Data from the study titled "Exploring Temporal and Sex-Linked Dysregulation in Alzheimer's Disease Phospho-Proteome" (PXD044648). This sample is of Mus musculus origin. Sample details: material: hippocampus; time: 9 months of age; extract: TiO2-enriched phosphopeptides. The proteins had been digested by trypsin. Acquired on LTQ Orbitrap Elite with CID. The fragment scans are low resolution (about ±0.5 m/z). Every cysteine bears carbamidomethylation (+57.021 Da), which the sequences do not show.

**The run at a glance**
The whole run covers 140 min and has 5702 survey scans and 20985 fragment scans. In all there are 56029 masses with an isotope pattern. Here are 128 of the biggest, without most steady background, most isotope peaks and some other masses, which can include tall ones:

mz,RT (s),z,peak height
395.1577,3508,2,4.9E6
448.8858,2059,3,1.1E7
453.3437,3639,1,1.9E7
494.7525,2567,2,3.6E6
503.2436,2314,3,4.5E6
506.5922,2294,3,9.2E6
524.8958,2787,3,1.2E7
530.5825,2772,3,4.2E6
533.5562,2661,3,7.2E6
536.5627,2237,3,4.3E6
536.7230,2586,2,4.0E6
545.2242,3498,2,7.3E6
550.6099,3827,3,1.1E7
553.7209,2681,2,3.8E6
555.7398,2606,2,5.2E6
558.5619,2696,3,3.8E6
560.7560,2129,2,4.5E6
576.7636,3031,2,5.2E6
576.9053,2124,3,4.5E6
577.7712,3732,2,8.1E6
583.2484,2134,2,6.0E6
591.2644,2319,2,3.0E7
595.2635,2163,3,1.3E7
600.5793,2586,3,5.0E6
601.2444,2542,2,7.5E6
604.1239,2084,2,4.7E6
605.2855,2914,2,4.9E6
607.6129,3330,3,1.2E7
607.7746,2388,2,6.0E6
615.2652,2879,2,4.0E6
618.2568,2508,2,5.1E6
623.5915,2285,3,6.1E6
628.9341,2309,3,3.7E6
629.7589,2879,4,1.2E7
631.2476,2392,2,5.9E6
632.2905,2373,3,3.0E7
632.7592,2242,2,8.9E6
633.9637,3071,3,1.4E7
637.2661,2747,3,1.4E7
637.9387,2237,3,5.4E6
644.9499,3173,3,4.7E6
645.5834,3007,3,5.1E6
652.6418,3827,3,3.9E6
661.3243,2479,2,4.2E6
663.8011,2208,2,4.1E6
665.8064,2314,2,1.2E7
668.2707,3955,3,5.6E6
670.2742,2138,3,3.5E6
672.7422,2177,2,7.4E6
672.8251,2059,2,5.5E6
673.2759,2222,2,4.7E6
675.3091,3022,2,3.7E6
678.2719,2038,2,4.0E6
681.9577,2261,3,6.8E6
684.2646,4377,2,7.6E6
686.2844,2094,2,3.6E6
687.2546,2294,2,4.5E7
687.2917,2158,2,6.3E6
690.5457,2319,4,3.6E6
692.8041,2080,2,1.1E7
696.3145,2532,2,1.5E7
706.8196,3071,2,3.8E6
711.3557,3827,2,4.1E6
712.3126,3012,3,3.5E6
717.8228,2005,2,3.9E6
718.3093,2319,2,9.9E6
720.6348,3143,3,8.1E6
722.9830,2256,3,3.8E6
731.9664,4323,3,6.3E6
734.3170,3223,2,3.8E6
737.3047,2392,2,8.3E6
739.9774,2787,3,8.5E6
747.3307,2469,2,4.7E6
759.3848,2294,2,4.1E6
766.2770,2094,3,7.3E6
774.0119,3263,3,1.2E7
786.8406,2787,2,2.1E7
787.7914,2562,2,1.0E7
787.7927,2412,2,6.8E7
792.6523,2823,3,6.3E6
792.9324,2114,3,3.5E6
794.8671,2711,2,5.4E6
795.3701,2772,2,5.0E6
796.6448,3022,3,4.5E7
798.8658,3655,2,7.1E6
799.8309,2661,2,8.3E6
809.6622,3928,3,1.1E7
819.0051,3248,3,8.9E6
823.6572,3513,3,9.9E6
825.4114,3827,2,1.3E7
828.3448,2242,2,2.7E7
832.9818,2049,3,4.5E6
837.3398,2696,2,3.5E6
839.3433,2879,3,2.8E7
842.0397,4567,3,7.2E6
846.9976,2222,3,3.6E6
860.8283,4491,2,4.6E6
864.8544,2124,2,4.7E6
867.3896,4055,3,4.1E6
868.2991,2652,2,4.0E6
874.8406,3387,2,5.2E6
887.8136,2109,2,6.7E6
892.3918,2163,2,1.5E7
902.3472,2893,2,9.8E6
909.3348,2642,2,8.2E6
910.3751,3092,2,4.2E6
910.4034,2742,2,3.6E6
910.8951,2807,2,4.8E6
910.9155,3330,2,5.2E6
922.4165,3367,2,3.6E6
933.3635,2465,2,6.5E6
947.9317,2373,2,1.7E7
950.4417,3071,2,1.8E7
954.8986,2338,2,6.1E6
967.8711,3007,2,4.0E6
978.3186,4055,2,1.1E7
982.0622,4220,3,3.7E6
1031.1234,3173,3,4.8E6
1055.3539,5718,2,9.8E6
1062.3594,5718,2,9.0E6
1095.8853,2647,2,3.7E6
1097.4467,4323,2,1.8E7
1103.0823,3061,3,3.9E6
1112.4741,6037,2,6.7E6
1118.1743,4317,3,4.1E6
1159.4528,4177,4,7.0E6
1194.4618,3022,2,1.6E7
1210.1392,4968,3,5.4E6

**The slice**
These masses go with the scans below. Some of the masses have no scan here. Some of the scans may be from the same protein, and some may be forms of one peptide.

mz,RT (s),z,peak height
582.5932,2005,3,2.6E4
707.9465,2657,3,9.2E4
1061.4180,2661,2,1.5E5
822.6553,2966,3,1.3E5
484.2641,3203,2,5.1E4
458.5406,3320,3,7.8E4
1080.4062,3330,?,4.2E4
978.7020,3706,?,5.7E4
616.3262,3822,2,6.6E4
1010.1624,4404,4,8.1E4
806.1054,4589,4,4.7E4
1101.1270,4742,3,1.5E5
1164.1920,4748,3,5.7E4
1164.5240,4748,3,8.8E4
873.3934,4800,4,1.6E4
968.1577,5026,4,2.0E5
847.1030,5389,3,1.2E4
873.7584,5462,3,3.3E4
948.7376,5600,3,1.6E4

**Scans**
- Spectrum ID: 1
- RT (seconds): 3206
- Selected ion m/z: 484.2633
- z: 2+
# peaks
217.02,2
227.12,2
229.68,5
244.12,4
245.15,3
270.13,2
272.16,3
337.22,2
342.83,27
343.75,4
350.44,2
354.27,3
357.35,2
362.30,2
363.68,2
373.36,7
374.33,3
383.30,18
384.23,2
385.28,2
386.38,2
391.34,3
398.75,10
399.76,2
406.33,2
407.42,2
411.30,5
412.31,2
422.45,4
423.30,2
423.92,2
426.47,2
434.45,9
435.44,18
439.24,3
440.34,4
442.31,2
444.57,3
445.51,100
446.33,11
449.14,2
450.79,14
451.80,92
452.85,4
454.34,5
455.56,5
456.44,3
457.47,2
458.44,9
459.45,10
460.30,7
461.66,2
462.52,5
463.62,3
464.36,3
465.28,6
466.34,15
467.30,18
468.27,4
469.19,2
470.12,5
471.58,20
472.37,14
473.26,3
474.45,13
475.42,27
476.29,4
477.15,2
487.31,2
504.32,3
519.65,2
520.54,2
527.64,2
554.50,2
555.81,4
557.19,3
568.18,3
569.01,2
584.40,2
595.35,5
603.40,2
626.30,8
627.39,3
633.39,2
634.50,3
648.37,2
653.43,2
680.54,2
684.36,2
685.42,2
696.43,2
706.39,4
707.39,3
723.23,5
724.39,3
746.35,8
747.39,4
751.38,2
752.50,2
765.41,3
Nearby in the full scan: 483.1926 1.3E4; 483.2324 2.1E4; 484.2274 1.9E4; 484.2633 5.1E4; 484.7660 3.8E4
Top hit: FPPGPVEPK (prob. 90%)
From: Proline rich 22 (Prr22, F6TNE3)
Ion assignments:
| m/z | ion |
|---|---|
| 244.12 | y2 |
| 373.36 | y3 |
| 475.42 | parent-H2O++ |
| 595.35 | b6 |
| 626.30 | y6 |
| 627.39 | y6 isotope |

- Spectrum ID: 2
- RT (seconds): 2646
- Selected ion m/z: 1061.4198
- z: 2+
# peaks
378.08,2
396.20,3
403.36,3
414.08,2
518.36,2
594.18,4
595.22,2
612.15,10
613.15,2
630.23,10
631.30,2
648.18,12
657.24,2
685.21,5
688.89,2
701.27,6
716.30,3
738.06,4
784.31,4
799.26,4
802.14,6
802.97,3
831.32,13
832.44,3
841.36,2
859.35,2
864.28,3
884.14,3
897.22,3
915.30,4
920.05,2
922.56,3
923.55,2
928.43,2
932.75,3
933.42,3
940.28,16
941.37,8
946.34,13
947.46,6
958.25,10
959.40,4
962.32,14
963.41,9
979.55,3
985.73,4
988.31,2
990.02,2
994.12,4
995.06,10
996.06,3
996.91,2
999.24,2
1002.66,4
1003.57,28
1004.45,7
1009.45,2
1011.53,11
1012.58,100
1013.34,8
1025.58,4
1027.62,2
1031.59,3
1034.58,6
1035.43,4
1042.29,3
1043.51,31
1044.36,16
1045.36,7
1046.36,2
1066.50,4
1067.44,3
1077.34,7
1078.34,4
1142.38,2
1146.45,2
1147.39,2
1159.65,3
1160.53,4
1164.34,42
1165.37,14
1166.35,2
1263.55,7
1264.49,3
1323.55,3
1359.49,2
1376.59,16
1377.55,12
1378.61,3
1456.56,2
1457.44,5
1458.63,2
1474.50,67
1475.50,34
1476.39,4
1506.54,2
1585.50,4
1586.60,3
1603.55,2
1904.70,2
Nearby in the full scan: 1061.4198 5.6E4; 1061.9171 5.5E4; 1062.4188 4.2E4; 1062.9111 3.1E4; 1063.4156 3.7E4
Top hit: EGASSSEPNVSDYNS(ph)DNAAK (prob. 99%)
From: Diacylglycerol kinase gamma (Dgkg, Q91WG7)
Ion assignments:
| m/z | ion |
|---|---|
| 414.08 | b5-H2O |
| 630.23 | b7-H2O |
| 631.30 | b7-H2O isotope |
| 648.18 | b7 |
| 685.21 | y6 |
| 701.27 | y7-H3PO4 |
| 799.26 | y7 |
| 831.32 | a9 |
| 841.36 | b9-H2O |
| 859.35 | b9 |
| 864.28 | y8-H3PO4 |
| 932.75 | y17++ |
| 940.28 | b10-H2O |
| 941.37 | b10-H2O isotope |
| 958.25 | b10 |
| 959.40 | b10 isotope |
| 962.32 | y8 |
| 963.41 | y8 isotope |
| 1012.58 | parent-H3PO4++ |
| 1045.36 | b11 |
| 1046.36 | b11 isotope |
| 1066.50 | y10-H3PO4 |
| 1067.44 | y10-H3PO4 isotope |
| 1077.34 | y9 |
| 1078.34 | y9 isotope |
| 1142.38 | b12-H2O |
| 1147.39 | y10-NH3 |
| 1160.53 | b12 |
| 1164.34 | y10 |
| 1263.55 | y11 |
| 1264.49 | y11 isotope |
| 1323.55 | b13 |
| 1359.49 | y12-H2O |
| 1376.59 | y13-H3PO4 |
| 1456.56 | y13-H2O |
| 1457.44 | y13-NH3 |
| 1458.63 | y13-NH3 isotope |
| 1474.50 | y13 |
| 1475.50 | y13 isotope |
| 1506.54 | b15-H3PO4 |
| 1585.50 | y14-H2O |
| 1603.55 | y14 |
| 1904.70 | b18 |

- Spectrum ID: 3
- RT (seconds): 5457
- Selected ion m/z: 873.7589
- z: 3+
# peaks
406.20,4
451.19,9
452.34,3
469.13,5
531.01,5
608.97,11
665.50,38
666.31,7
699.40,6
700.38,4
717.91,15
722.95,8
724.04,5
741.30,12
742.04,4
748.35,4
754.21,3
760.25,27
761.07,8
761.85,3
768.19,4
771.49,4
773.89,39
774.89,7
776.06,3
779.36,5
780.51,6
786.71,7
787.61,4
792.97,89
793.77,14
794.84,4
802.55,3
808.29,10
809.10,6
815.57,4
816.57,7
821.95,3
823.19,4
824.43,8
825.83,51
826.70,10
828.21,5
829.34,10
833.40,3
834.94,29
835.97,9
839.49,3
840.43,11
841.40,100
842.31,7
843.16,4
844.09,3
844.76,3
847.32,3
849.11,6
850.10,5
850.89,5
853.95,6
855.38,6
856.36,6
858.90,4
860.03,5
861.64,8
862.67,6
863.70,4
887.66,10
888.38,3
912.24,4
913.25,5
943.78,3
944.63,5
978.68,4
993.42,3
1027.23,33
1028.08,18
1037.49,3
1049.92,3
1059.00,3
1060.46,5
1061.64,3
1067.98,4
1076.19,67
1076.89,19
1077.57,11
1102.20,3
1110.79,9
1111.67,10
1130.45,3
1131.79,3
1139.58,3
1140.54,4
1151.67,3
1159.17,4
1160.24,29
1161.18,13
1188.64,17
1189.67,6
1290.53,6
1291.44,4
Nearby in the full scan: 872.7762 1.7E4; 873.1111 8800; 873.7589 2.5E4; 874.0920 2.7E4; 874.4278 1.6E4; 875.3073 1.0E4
Top hit: GSVGPAPS(ph)LSELDLRPPS(ph)PINLSR (prob. 90%) or GSVGPAPSLS(ph)ELDLRPPS(ph)PINLSR (prob. 10%)
From: Proline-rich transmembrane protein 3 (Prrt3, Q6PE13)
Ion assignments for the first candidate:
| m/z | ion |
|---|---|
| 451.19 | b6-H2O |
| 452.34 | b6-H2O isotope |
| 469.13 | b6 |
| 608.97 | y10++ |
| 665.50 | y11++ |
| 699.40 | y6 |
| 700.38 | y6 isotope |
| 717.91 | y18+++ |
| 722.95 | y12++ |
| 748.35 | b9-H3PO4 |
| 773.89 | y20+++ |
| 792.97 | y21+++ |
| 825.83 | y22+++ |
| 829.34 | b16++ or b9-NH3 |
| 834.94 | y14-H2O++ |
| 841.40 | parent-H3PO4+++ |
| 887.66 | y15++ |
| 1027.23 | y18-H3PO4++ or y17++ |
| 1060.46 | y9 |
| 1061.64 | y9 isotope |
| 1076.19 | y18++ |
| 1077.57 | b12-H3PO4 |
| 1111.67 | y19++ |
| 1160.24 | y20++ |
| 1188.64 | y21++ |
| 1290.53 | b13 |
| 1291.44 | b13 isotope |

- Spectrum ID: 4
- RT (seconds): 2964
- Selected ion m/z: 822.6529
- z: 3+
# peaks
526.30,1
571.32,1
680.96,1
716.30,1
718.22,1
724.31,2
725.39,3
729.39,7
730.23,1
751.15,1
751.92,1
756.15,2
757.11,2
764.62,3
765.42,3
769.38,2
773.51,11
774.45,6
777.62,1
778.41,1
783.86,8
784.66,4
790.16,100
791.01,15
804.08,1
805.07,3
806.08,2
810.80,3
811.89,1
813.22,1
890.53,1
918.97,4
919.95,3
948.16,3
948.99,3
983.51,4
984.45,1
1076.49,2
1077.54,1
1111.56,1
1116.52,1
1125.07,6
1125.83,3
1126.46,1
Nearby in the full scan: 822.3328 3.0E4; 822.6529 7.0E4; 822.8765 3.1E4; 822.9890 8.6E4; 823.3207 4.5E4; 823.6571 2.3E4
Top hit: FS(ph)GEEGEIEDDESGTENREEK (prob. 90%)
From: Thyroid hormone receptor-associated protein 3 (Thrap3, Q569Z6)
Ion assignments:
| m/z | ion |
|---|---|
| 769.38 | y13++ |
| 790.16 | parent-H3PO4+++ |
| 918.97 | y16++ |
| 983.51 | y17++ |

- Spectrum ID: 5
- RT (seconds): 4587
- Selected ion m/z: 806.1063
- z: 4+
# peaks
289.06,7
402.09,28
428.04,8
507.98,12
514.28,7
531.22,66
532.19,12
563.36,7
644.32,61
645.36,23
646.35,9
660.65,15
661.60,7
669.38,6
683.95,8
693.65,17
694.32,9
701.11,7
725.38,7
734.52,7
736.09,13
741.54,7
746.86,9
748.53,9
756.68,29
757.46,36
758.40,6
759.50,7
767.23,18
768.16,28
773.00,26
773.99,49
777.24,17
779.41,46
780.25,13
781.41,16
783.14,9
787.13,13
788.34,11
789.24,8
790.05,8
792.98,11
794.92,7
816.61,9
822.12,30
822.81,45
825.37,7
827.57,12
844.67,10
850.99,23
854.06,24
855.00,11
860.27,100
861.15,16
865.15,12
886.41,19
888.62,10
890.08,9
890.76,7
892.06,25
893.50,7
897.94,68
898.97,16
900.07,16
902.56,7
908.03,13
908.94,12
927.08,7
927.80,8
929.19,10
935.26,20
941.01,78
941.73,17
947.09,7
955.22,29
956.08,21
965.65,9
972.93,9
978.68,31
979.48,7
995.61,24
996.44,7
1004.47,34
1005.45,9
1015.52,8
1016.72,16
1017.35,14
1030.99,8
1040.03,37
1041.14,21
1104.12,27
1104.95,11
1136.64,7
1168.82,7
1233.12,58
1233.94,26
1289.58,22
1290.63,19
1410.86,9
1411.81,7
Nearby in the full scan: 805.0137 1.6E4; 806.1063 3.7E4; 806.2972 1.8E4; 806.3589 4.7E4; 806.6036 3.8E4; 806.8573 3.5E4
Top hit: S(ph)VVNS(ph)PHHSTQSDTCPLAQEEILEINR (prob. 25%) or SVVNS(ph)PHHSTQS(ph)DTCPLAQEEILEINR (prob. 15%) or SVVNS(ph)PHHSTQSDT(ph)CPLAQEEILEINR (prob. 15%) or SVVNS(ph)PHHS(ph)TQSDTCPLAQEEILEINR (prob. 15%) or something unlisted (prob. 30%)
From: Voltage-gated potassium channel KCNC1 (Kcnc1, P15388), if the peptide is right
Ion assignments for the first candidate:
| m/z | ion |
|---|---|
| 289.06 | y2 |
| 402.09 | y3 |
| 531.22 | y4 |
| 532.19 | y4 isotope |
| 644.32 | y5 |
| 645.36 | y5 isotope |
| 757.46 | y6 |
| 758.40 | y6 isotope |
| 779.41 | b20+++ |
| 792.98 | y13++ |
| 860.27 | b22+++ |
| 886.41 | y7 |
| 897.94 | b23+++ |
| 941.01 | b24+++ |
| 978.68 | b25+++ |
| 1004.47 | b17++ |
| 1015.52 | y8 |
| 1030.99 | b18-H2O++ |
| 1040.03 | b18++ |
| 1104.12 | b19++ |
| 1233.12 | b21++ |
| 1289.58 | b22++ |
| 1410.86 | b24++ |

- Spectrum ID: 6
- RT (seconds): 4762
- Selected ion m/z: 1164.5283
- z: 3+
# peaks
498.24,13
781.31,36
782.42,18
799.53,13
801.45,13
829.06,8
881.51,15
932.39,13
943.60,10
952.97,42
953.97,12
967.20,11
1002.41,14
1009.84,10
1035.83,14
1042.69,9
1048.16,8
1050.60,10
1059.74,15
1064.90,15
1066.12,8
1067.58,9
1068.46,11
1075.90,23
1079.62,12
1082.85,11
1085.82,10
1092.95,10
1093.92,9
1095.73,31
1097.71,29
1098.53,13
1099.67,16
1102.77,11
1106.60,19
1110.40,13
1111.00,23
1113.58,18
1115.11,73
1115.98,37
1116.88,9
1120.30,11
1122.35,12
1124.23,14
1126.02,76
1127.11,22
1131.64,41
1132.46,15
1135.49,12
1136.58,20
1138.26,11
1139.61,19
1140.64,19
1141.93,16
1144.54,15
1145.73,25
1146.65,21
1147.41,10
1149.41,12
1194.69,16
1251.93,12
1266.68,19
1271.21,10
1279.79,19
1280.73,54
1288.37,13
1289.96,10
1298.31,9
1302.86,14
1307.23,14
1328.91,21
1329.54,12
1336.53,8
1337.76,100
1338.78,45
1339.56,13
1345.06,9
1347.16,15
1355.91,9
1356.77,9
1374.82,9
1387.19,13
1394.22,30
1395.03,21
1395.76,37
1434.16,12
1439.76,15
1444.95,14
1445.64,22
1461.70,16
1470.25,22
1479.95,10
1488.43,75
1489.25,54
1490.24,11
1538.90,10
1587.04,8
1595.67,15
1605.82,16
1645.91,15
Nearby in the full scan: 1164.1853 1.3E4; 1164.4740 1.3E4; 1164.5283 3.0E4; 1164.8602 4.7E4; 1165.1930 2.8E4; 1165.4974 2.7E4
Top hit: TVTDVSTIDGNAAELVS(ph)GRPLSDTTEPSS(ph)PEGK picked at isotope +1 (prob. 35%) or TVTDVSTIDGNAAELVSGRPLS(ph)DTTEPSS(ph)PEGK picked at isotope +1 (prob. 20%) or TVTDVSTIDGNAAELVSGRPLSDT(ph)TEPSS(ph)PEGK picked at isotope +1 (prob. 15%) or TVTDVSTIDGNAAELVSGRPLSDTT(ph)EPSS(ph)PEGK picked at isotope +1 (prob. 10%) or something unlisted (prob. 20%)
From: Isoform 7 of PALM2-AKAP2 fusion protein (Pakap, O54931-7), if the peptide is right
Ion assignments for the first candidate:
| m/z | ion |
|---|---|
| 498.24 | b5-H2O |
| 781.31 | y7 |
| 782.42 | y7 isotope |
| 932.39 | b9 |
| 952.97 | y17++ |
| 1002.41 | y18++ |
| 1131.64 | parent-H3PO4+++ |
| 1145.73 | y22-H3PO4++ |
| 1194.69 | y22++ |
| 1329.54 | y13-H3PO4 |
| 1337.76 | y25++ |
| 1355.91 | b26++ |
| 1394.22 | y26++ |
| 1444.95 | y27++ |
| 1488.43 | y28++ |
| 1645.91 | y31++ |

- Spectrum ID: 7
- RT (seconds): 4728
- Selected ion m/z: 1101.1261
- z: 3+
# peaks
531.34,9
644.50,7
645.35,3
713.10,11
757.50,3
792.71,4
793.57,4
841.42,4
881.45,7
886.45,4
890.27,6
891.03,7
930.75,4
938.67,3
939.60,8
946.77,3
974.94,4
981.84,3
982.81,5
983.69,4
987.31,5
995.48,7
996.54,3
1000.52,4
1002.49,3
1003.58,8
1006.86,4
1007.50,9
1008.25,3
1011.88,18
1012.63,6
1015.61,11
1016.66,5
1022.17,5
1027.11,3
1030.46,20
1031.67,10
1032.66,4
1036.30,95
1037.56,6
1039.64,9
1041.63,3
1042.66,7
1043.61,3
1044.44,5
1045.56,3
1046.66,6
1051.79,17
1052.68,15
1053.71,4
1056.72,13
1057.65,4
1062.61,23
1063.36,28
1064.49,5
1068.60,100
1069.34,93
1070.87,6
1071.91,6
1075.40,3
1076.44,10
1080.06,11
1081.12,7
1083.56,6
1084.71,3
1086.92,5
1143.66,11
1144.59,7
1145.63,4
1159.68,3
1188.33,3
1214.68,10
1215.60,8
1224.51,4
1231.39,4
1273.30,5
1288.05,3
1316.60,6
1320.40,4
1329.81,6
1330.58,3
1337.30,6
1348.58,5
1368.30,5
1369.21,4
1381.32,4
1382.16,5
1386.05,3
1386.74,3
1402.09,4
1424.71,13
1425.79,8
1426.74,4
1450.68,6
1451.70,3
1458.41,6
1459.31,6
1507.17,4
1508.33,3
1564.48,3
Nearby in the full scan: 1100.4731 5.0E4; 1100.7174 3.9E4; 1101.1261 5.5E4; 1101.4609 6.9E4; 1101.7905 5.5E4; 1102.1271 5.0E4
Top hit: no reliable match

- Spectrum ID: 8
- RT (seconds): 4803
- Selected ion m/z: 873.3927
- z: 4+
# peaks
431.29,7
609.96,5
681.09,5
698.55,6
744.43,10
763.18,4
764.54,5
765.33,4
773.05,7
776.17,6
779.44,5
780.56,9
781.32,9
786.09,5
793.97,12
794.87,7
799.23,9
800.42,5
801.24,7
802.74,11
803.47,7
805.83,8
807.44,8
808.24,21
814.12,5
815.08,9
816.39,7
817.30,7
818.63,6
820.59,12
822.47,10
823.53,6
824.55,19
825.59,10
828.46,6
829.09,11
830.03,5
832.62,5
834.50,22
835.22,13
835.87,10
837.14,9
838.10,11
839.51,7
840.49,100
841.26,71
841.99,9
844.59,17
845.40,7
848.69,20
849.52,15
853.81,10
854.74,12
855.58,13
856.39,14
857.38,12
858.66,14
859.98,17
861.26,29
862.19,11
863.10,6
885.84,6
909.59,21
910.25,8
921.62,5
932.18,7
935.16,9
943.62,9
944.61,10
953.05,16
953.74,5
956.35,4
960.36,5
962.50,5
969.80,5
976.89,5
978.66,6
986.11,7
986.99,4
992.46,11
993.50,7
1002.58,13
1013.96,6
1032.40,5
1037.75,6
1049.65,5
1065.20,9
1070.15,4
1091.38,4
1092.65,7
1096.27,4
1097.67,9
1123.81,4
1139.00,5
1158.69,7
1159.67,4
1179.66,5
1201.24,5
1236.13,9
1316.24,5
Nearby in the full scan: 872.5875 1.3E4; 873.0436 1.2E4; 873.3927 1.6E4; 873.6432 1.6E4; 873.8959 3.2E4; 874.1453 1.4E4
Top hit: TVTDVSTIDGNAAELVSGRPLSDTTEPS(ph)S(ph)PEGK (prob. 65%) or TVTDVSTIDGNAAELVSGRPLSDTT(ph)EPSS(ph)PEGK (prob. 10%) or TVTDVSTIDGNAAELVSGRPLS(ph)DTTEPSS(ph)PEGK (prob. 5%) or something unlisted (prob. 20%)
From: Isoform 7 of PALM2-AKAP2 fusion protein (Pakap, O54931-7), if the peptide is right
Ion assignments for the first candidate:
| m/z | ion |
|---|---|
| 763.18 | y7-H3PO4 |
| 793.97 | b16++ |
| 853.81 | y24+++ |
| 861.26 | y7 |
| 862.19 | y7 isotope |
| 909.59 | y16++ |
| 935.16 | b19-H2O++ |
| 953.05 | y17++ |
| 992.46 | b20++ or y28+++ |
| 1002.58 | y18++ |
| 1091.38 | y9 |
| 1092.65 | b22++ |
| 1097.67 | y31+++ |

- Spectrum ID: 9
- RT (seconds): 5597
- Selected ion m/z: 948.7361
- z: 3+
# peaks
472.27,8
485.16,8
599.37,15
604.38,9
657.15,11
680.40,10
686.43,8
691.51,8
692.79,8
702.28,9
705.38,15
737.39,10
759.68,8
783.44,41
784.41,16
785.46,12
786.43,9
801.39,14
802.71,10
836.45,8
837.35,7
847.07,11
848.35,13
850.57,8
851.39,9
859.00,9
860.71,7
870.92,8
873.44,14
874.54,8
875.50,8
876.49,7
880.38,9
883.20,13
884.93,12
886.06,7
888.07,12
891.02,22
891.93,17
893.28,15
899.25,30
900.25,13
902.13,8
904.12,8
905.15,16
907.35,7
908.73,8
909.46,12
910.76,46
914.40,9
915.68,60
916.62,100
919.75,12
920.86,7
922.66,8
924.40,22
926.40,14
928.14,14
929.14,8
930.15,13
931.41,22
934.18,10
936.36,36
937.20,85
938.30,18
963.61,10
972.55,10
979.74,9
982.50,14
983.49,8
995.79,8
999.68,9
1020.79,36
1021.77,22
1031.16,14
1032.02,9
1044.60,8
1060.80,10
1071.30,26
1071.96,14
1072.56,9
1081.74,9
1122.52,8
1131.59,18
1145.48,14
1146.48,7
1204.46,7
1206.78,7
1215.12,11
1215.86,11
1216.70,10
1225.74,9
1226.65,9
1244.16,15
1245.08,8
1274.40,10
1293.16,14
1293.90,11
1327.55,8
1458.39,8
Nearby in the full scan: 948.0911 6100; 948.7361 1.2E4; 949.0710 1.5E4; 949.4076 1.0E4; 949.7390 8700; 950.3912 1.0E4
Top hit: (ac)-MELS(ph)PRS(ph)PPEMLESDCPSPLELK (prob. 98%)
From: Dual specificity calcium/calmodulin-dependent 3',5'-cyclic nucleotide phosphodiesterase 1B (Pde1b, Q01065)
Ion assignments:
| m/z | ion |
|---|---|
| 472.27 | y8++ |
| 485.16 | b4-H3PO4 |
| 599.37 | y5 |
| 680.40 | b11-H3PO4++ or b5 |
| 686.43 | y6 |
| 783.44 | y7 |
| 784.41 | y7 isotope |
| 801.39 | b13-H3PO4++ |
| 836.45 | b6 |
| 850.57 | b13++ |
| 915.68 | parent-H3PO4+++ |
| 982.50 | b16-H3PO4++ |
| 1031.16 | b17-H3PO4++ or b16++ |
| 1122.52 | y19-H2O++ |
| 1131.59 | y19++ |
| 1145.48 | y10 |
| 1146.48 | y10 isotope |
| 1215.12 | y20++ |
| 1244.16 | b21-H3PO4++ |
| 1293.16 | b21++ |

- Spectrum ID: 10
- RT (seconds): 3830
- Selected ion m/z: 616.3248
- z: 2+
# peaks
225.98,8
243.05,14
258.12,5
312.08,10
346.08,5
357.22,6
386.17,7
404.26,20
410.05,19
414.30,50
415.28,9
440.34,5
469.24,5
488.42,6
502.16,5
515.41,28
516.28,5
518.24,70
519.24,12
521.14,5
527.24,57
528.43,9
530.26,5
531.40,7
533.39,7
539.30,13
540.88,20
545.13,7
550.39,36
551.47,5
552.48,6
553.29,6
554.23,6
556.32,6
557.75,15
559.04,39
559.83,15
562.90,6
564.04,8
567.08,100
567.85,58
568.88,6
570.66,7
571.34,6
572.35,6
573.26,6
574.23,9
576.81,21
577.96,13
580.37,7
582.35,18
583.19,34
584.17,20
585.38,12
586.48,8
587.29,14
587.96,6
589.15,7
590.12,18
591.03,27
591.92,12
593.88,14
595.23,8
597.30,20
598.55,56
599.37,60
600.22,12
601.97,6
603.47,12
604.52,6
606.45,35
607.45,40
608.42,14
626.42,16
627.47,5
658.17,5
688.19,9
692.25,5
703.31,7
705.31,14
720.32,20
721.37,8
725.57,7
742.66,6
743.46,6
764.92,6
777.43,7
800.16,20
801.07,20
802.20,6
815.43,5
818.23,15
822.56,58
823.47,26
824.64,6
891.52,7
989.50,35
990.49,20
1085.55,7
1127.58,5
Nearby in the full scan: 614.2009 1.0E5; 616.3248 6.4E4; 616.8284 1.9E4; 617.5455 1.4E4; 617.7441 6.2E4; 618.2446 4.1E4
Top hit: NQS(ph)PVVLGPIK (prob. 99%)
From: Microtubule-associated protein 6 (Map6, Q7TSJ2)
Ion assignments:
| m/z | ion |
|---|---|
| 225.98 | b2-NH3 |
| 243.05 | b2 |
| 312.08 | b3-H3PO4 |
| 357.22 | y3 |
| 410.05 | b3 |
| 414.30 | y4 |
| 415.28 | y4 isotope |
| 527.24 | y5 |
| 528.43 | y5 isotope |
| 567.08 | parent-H3PO4++ |
| 589.15 | b5-NH3 |
| 606.45 | b5 |
| 607.45 | parent-H2O++ |
| 626.42 | y6 |
| 627.47 | y6 isotope |
| 688.19 | b6-NH3 |
| 705.31 | b6 |
| 720.32 | b7-H3PO4 |
| 721.37 | b7-H3PO4 isotope |
| 725.57 | y7 |
| 777.43 | b8-H3PO4 |
| 818.23 | b7 |
| 822.56 | y8 |
| 823.47 | y8 isotope |
| 891.52 | y9-H3PO4 |
| 989.50 | y9 |
| 990.49 | y9 isotope |
| 1085.55 | b10 |

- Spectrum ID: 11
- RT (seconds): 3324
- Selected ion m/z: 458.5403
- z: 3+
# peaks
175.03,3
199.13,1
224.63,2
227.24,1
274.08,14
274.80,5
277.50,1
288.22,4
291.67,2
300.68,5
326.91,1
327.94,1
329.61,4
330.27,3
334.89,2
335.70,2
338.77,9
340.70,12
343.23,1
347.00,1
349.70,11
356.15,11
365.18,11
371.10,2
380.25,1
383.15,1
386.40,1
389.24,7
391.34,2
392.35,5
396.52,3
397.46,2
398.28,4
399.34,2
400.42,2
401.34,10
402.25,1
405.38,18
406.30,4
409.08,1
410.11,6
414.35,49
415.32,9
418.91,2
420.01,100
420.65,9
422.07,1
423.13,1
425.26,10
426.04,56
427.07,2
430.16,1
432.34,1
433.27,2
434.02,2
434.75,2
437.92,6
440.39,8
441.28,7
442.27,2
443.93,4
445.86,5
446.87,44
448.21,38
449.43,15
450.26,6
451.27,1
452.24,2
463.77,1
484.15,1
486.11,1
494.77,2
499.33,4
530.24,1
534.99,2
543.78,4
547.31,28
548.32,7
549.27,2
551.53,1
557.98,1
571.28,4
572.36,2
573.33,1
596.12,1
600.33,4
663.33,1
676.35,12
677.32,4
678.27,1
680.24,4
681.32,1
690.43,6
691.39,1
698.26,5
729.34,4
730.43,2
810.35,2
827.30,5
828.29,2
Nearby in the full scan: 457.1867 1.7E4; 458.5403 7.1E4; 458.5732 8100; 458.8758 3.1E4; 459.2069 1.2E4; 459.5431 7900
Top hit: CRS(ph)LTEVCLR (prob. 99%)
From: Proline-rich transmembrane protein 3 (Prrt3, Q6PE13)
Ion assignments:
| m/z | ion |
|---|---|
| 175.03 | y1 |
| 274.08 | y4++ |
| 288.22 | y2 |
| 300.68 | b5-H3PO4++ |
| 338.77 | y5++ |
| 340.70 | b5-H2O++ |
| 349.70 | b5++ |
| 365.18 | b6-H3PO4++ |
| 389.24 | y6++ |
| 405.38 | b6-H2O++ or y9+++ |
| 414.35 | b6++ |
| 426.04 | parent-H3PO4+++ |
| 445.86 | y7++ |
| 448.21 | y3 |
| 494.77 | b8-H3PO4++ |
| 499.33 | b4-H3PO4 |
| 543.78 | b8++ |
| 547.31 | y4 |
| 548.32 | y4 isotope |
| 676.35 | y5 |
| 677.32 | y5 isotope |
| 698.26 | b5 |
| 729.34 | b6-H3PO4 |
| 730.43 | b6-H3PO4 isotope |
| 827.30 | b6 |

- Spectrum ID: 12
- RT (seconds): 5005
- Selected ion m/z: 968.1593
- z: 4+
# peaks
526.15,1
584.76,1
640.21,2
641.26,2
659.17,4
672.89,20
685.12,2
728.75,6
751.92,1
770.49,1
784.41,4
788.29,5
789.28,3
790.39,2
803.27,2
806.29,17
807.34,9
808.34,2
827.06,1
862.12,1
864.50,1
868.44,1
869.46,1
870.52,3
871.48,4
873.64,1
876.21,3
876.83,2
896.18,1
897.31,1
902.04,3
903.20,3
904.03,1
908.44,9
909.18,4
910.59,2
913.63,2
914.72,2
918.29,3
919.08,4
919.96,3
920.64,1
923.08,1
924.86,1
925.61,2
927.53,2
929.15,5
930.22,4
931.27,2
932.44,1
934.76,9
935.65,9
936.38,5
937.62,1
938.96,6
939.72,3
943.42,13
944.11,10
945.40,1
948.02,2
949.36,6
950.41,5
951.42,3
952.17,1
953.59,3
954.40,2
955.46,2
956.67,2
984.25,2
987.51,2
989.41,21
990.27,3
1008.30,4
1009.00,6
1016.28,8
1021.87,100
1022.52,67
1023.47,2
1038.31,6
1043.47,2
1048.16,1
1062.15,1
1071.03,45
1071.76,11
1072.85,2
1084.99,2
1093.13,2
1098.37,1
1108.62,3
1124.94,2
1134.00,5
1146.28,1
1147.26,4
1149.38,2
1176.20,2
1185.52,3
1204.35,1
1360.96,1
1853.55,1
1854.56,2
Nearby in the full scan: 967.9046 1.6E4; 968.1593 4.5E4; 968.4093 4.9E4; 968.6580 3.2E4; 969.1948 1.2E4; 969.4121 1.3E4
Top hit: DSLDDLFPNEDEQS(ph)PAPS(ph)PGGGDVAAQHGGYEIPAR picked at isotope +1 (prob. 80%) or something unlisted (prob. 20%)
From: Kinesin light chain (Klc2, Q91YS4), if the peptide is right
Ion assignments:
| m/z | ion |
|---|---|
| 641.26 | b6-H2O |
| 659.17 | b6 |
| 672.89 | y20+++ |
| 806.29 | b7 |
| 807.34 | b7 isotope |
| 908.44 | y26+++ |
| 943.42 | parent-H3PO4++++ |
| 1021.87 | y29+++ |
| 1071.03 | y30+++ |

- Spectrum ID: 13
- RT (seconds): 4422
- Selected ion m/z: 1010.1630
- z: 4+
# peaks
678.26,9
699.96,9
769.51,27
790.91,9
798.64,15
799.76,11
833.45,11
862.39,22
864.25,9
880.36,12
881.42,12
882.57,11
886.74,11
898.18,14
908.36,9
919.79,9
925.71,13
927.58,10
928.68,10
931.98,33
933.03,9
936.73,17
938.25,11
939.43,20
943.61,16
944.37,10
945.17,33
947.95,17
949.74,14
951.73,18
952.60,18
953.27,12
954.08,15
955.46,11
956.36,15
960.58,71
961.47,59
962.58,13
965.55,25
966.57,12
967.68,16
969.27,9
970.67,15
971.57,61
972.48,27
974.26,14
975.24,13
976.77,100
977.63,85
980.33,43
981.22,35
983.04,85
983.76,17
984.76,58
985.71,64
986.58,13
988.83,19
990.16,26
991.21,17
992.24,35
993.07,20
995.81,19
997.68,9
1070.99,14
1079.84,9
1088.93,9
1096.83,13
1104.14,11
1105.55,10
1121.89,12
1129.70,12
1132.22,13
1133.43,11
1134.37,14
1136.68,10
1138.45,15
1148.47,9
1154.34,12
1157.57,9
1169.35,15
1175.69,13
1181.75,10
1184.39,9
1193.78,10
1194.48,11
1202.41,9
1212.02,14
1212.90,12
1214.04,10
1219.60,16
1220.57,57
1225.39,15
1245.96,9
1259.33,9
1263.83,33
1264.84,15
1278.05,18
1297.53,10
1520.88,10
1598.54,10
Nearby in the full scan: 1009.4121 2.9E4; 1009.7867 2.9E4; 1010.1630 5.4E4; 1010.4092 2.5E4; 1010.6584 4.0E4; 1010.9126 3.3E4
Top hit: AASGITNQMSIDELS(ph)PCEEEAPSSPAEDEHNQNGNLD picked at isotope +1 (prob. 20%) or AASGIT(ph)NQMSIDELSPCEEEAPSSPAEDEHNQN(deam)GNLD (prob. 15%) or AAS(ph)GITNQMSIDELSPCEEEAPSSPAEDEHNQNGNLD picked at isotope +1 (prob. 10%) or AASGIT(ph)NQMSIDELSPCEEEAPSSPAEDEHNQNGNLD picked at isotope +1 (prob. 5%) or something unlisted (prob. 50%)
From: Dual specificity calcium/calmodulin-dependent 3',5'-cyclic nucleotide phosphodiesterase 1B (Pde1b, Q01065), if the peptide is right
Ion assignments for the first candidate:
| m/z | ion |
|---|---|
| 985.71 | parent-H3PO4++++ |

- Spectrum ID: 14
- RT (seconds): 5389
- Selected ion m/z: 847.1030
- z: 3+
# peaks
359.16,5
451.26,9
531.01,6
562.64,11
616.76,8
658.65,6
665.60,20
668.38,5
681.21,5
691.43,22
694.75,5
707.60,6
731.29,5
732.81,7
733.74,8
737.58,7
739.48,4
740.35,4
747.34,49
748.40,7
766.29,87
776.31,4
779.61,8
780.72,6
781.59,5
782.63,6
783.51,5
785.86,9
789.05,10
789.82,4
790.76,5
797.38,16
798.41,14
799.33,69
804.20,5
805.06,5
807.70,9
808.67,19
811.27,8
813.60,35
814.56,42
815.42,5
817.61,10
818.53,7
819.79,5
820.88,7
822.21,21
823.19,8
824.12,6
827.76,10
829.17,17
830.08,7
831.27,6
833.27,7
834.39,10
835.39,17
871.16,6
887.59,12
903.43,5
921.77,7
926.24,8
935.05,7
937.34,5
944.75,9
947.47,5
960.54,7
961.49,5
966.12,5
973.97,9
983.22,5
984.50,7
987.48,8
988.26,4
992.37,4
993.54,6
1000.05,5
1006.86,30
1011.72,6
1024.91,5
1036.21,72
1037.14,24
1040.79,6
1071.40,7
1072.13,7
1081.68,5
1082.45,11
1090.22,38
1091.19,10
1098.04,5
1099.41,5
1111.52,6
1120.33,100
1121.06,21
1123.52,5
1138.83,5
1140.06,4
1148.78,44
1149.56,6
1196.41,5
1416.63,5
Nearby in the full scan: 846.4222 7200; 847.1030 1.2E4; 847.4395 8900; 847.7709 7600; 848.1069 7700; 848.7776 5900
Against scan 3, this peptide measures about 79.97 Da lighter. The peaks in common include scan 3's y11++ and y15++. Shifted by that mass, divided by the ion's charge: scan 3's y18++ to 1036.21, y18+++ to 691.43, y20++ to 1120.33, y20+++ to 747.34, y21++ to 1148.78.
Top hit: GSVGPAPSLSELDLRPPS(ph)PINLSR (prob. 80%) or GSVGPAPSLSELDLRPPSPINLS(ph)R (prob. 5%)
From: Proline-rich transmembrane protein 3 (Prrt3, Q6PE13)
Ion assignments for the first candidate:
| m/z | ion |
|---|---|
| 451.26 | b6-H2O |
| 665.60 | y11++ |
| 691.43 | y18+++ |
| 747.34 | y20+++ |
| 766.29 | b9 or y21+++ |
| 779.61 | y13++ |
| 789.05 | b16++ |
| 799.33 | y22+++ |
| 814.56 | parent-H3PO4+++ |
| 887.59 | y15++ |
| 987.48 | y17++ |
| 1036.21 | y18++ |
| 1120.33 | y20++ |
| 1148.78 | y21++ |

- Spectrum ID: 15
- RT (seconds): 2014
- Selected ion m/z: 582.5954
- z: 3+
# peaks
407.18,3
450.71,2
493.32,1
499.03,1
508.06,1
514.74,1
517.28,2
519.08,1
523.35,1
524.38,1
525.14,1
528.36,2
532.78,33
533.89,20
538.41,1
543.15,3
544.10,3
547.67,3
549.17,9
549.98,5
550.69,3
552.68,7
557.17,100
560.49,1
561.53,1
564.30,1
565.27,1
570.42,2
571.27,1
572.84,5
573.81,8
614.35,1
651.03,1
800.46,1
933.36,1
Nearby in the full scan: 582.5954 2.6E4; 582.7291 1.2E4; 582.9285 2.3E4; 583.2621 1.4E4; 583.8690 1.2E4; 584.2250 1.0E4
Top hit: DSRPSQAAGDNQGDEAK (prob. 90%)
From: Thyroid hormone receptor-associated protein 3 (Thrap3, Q569Z6)
Ion assignments:
| m/z | ion |
|---|---|
| 407.18 | b8++ |
| 543.15 | b5 |

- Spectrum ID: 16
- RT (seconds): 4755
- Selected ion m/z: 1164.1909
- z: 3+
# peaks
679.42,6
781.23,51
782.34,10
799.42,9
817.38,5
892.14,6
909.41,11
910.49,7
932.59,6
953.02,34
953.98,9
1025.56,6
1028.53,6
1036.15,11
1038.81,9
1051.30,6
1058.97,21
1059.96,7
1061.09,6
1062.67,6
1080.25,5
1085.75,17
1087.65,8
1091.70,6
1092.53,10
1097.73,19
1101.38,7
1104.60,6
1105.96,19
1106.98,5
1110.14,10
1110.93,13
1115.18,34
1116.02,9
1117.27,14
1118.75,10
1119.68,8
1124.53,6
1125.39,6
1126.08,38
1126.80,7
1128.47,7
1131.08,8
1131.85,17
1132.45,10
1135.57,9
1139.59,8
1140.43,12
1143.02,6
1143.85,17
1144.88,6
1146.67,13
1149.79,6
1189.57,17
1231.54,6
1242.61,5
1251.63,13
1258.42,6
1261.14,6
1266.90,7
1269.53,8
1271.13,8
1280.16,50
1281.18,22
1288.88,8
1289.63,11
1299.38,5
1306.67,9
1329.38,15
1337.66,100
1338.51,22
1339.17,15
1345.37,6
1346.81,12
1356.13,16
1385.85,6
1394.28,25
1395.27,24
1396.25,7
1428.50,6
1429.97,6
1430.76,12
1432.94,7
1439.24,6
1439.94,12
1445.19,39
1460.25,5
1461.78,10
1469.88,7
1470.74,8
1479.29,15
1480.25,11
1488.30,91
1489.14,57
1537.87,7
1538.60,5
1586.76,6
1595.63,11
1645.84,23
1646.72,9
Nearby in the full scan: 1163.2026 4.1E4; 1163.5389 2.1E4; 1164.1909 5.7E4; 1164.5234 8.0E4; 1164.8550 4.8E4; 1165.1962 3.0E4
Top hit: TVTDVSTIDGNAAELVSGRPLS(ph)DTTEPSS(ph)PEGK (prob. 35%) or TVTDVSTIDGNAAELVSGRPLSDT(ph)TEPSS(ph)PEGK (prob. 20%) or TVTDVSTIDGNAAELVS(ph)GRPLSDTTEPSS(ph)PEGK (prob. 15%) or TVTDVSTIDGNAAELVSGRPLSDTT(ph)EPSS(ph)PEGK (prob. 10%) or something unlisted (prob. 20%)
From: Isoform 7 of PALM2-AKAP2 fusion protein (Pakap, O54931-7)
Ion assignments for the first candidate:
| m/z | ion |
|---|---|
| 781.23 | y7 |
| 782.34 | y7 isotope |
| 799.42 | b8-H2O |
| 817.38 | b8 |
| 909.41 | y16++ |
| 932.59 | b9 |
| 953.02 | y17++ |
| 1058.97 | y19++ |
| 1097.73 | y31+++ |
| 1110.14 | y21-H3PO4++ |
| 1131.85 | parent-H3PO4+++ |
| 1132.45 | b22++ |
| 1251.63 | y23++ |
| 1280.16 | y24++ |
| 1306.67 | b26-H3PO4++ |
| 1337.66 | y25++ |
| 1394.28 | y26++ or y12 |
| 1470.74 | b15-NH3 |
| 1488.30 | y28++ |
| 1537.87 | y29++ |
| 1595.63 | y30++ or b31-H3PO4++ |
| 1645.84 | y31++ |

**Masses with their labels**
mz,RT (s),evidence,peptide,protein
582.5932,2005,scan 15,DSRPSQAAGDNQGDEAK,Thrap3
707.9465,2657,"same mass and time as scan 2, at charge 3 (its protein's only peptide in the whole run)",EGASSSEPNVSDYNS(ph)DNAAK,Dgkg (rests on one peptide)
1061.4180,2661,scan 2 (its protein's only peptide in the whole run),EGASSSEPNVSDYNS(ph)DNAAK,Dgkg (rests on one peptide)
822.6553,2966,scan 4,FS(ph)GEEGEIEDDESGTENREEK,Thrap3
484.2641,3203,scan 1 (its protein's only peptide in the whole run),FPPGPVEPK,Prr22 (rests on one peptide)
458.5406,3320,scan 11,CRS(ph)LTEVCLR,Prrt3
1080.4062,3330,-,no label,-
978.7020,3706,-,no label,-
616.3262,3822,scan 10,NQS(ph)PVVLGPIK,Map6
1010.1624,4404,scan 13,AASGITNQMSIDELS(ph)PCEEEAPSSPAEDEHNQNGNLD picked at isotope +1 (only a guess),"Pde1b, if the peptide is right"
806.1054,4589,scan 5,S(ph)VVNS(ph)PHHSTQSDTCPLAQEEILEINR (only a guess),"Kcnc1, if the peptide is right"
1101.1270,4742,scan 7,no label,-
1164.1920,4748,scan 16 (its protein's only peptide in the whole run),TVTDVSTIDGNAAELVSGRPLS(ph)DTTEPSS(ph)PEGK (site uncertain),Pakap (rests on one peptide)
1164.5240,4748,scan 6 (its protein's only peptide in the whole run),TVTDVSTIDGNAAELVS(ph)GRPLSDTTEPSS(ph)PEGK picked at isotope +1 (only a guess),"Pakap, if the peptide is right (rests on one peptide)"
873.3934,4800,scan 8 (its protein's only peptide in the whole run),TVTDVSTIDGNAAELVSGRPLSDTTEPS(ph)S(ph)PEGK (uncertain),"Pakap, if the peptide is right (rests on one peptide)"
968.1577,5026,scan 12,DSLDDLFPNEDEQS(ph)PAPS(ph)PGGGDVAAQHGGYEIPAR picked at isotope +1 (uncertain),"Klc2, if the peptide is right"
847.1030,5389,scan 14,GSVGPAPSLSELDLRPPS(ph)PINLSR (site uncertain),Prrt3
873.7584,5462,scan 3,GSVGPAPS(ph)LSELDLRPPS(ph)PINLSR (site uncertain),Prrt3
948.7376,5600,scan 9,(ac)-MELS(ph)PRS(ph)PPEMLESDCPSPLELK,Pde1b

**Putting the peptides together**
- Scans 3, 11 and 14: 2 peptides of Proline-rich transmembrane protein 3 (Prrt3, Q6PE13). These scans cover residues 782-805 and 863-872 of its 971 residues.
- Scans 4 and 15: 2 peptides of Thyroid hormone receptor-associated protein 3 (Thrap3, Q569Z6). These scans cover residues 186-202 and 923-943 of its 951 residues.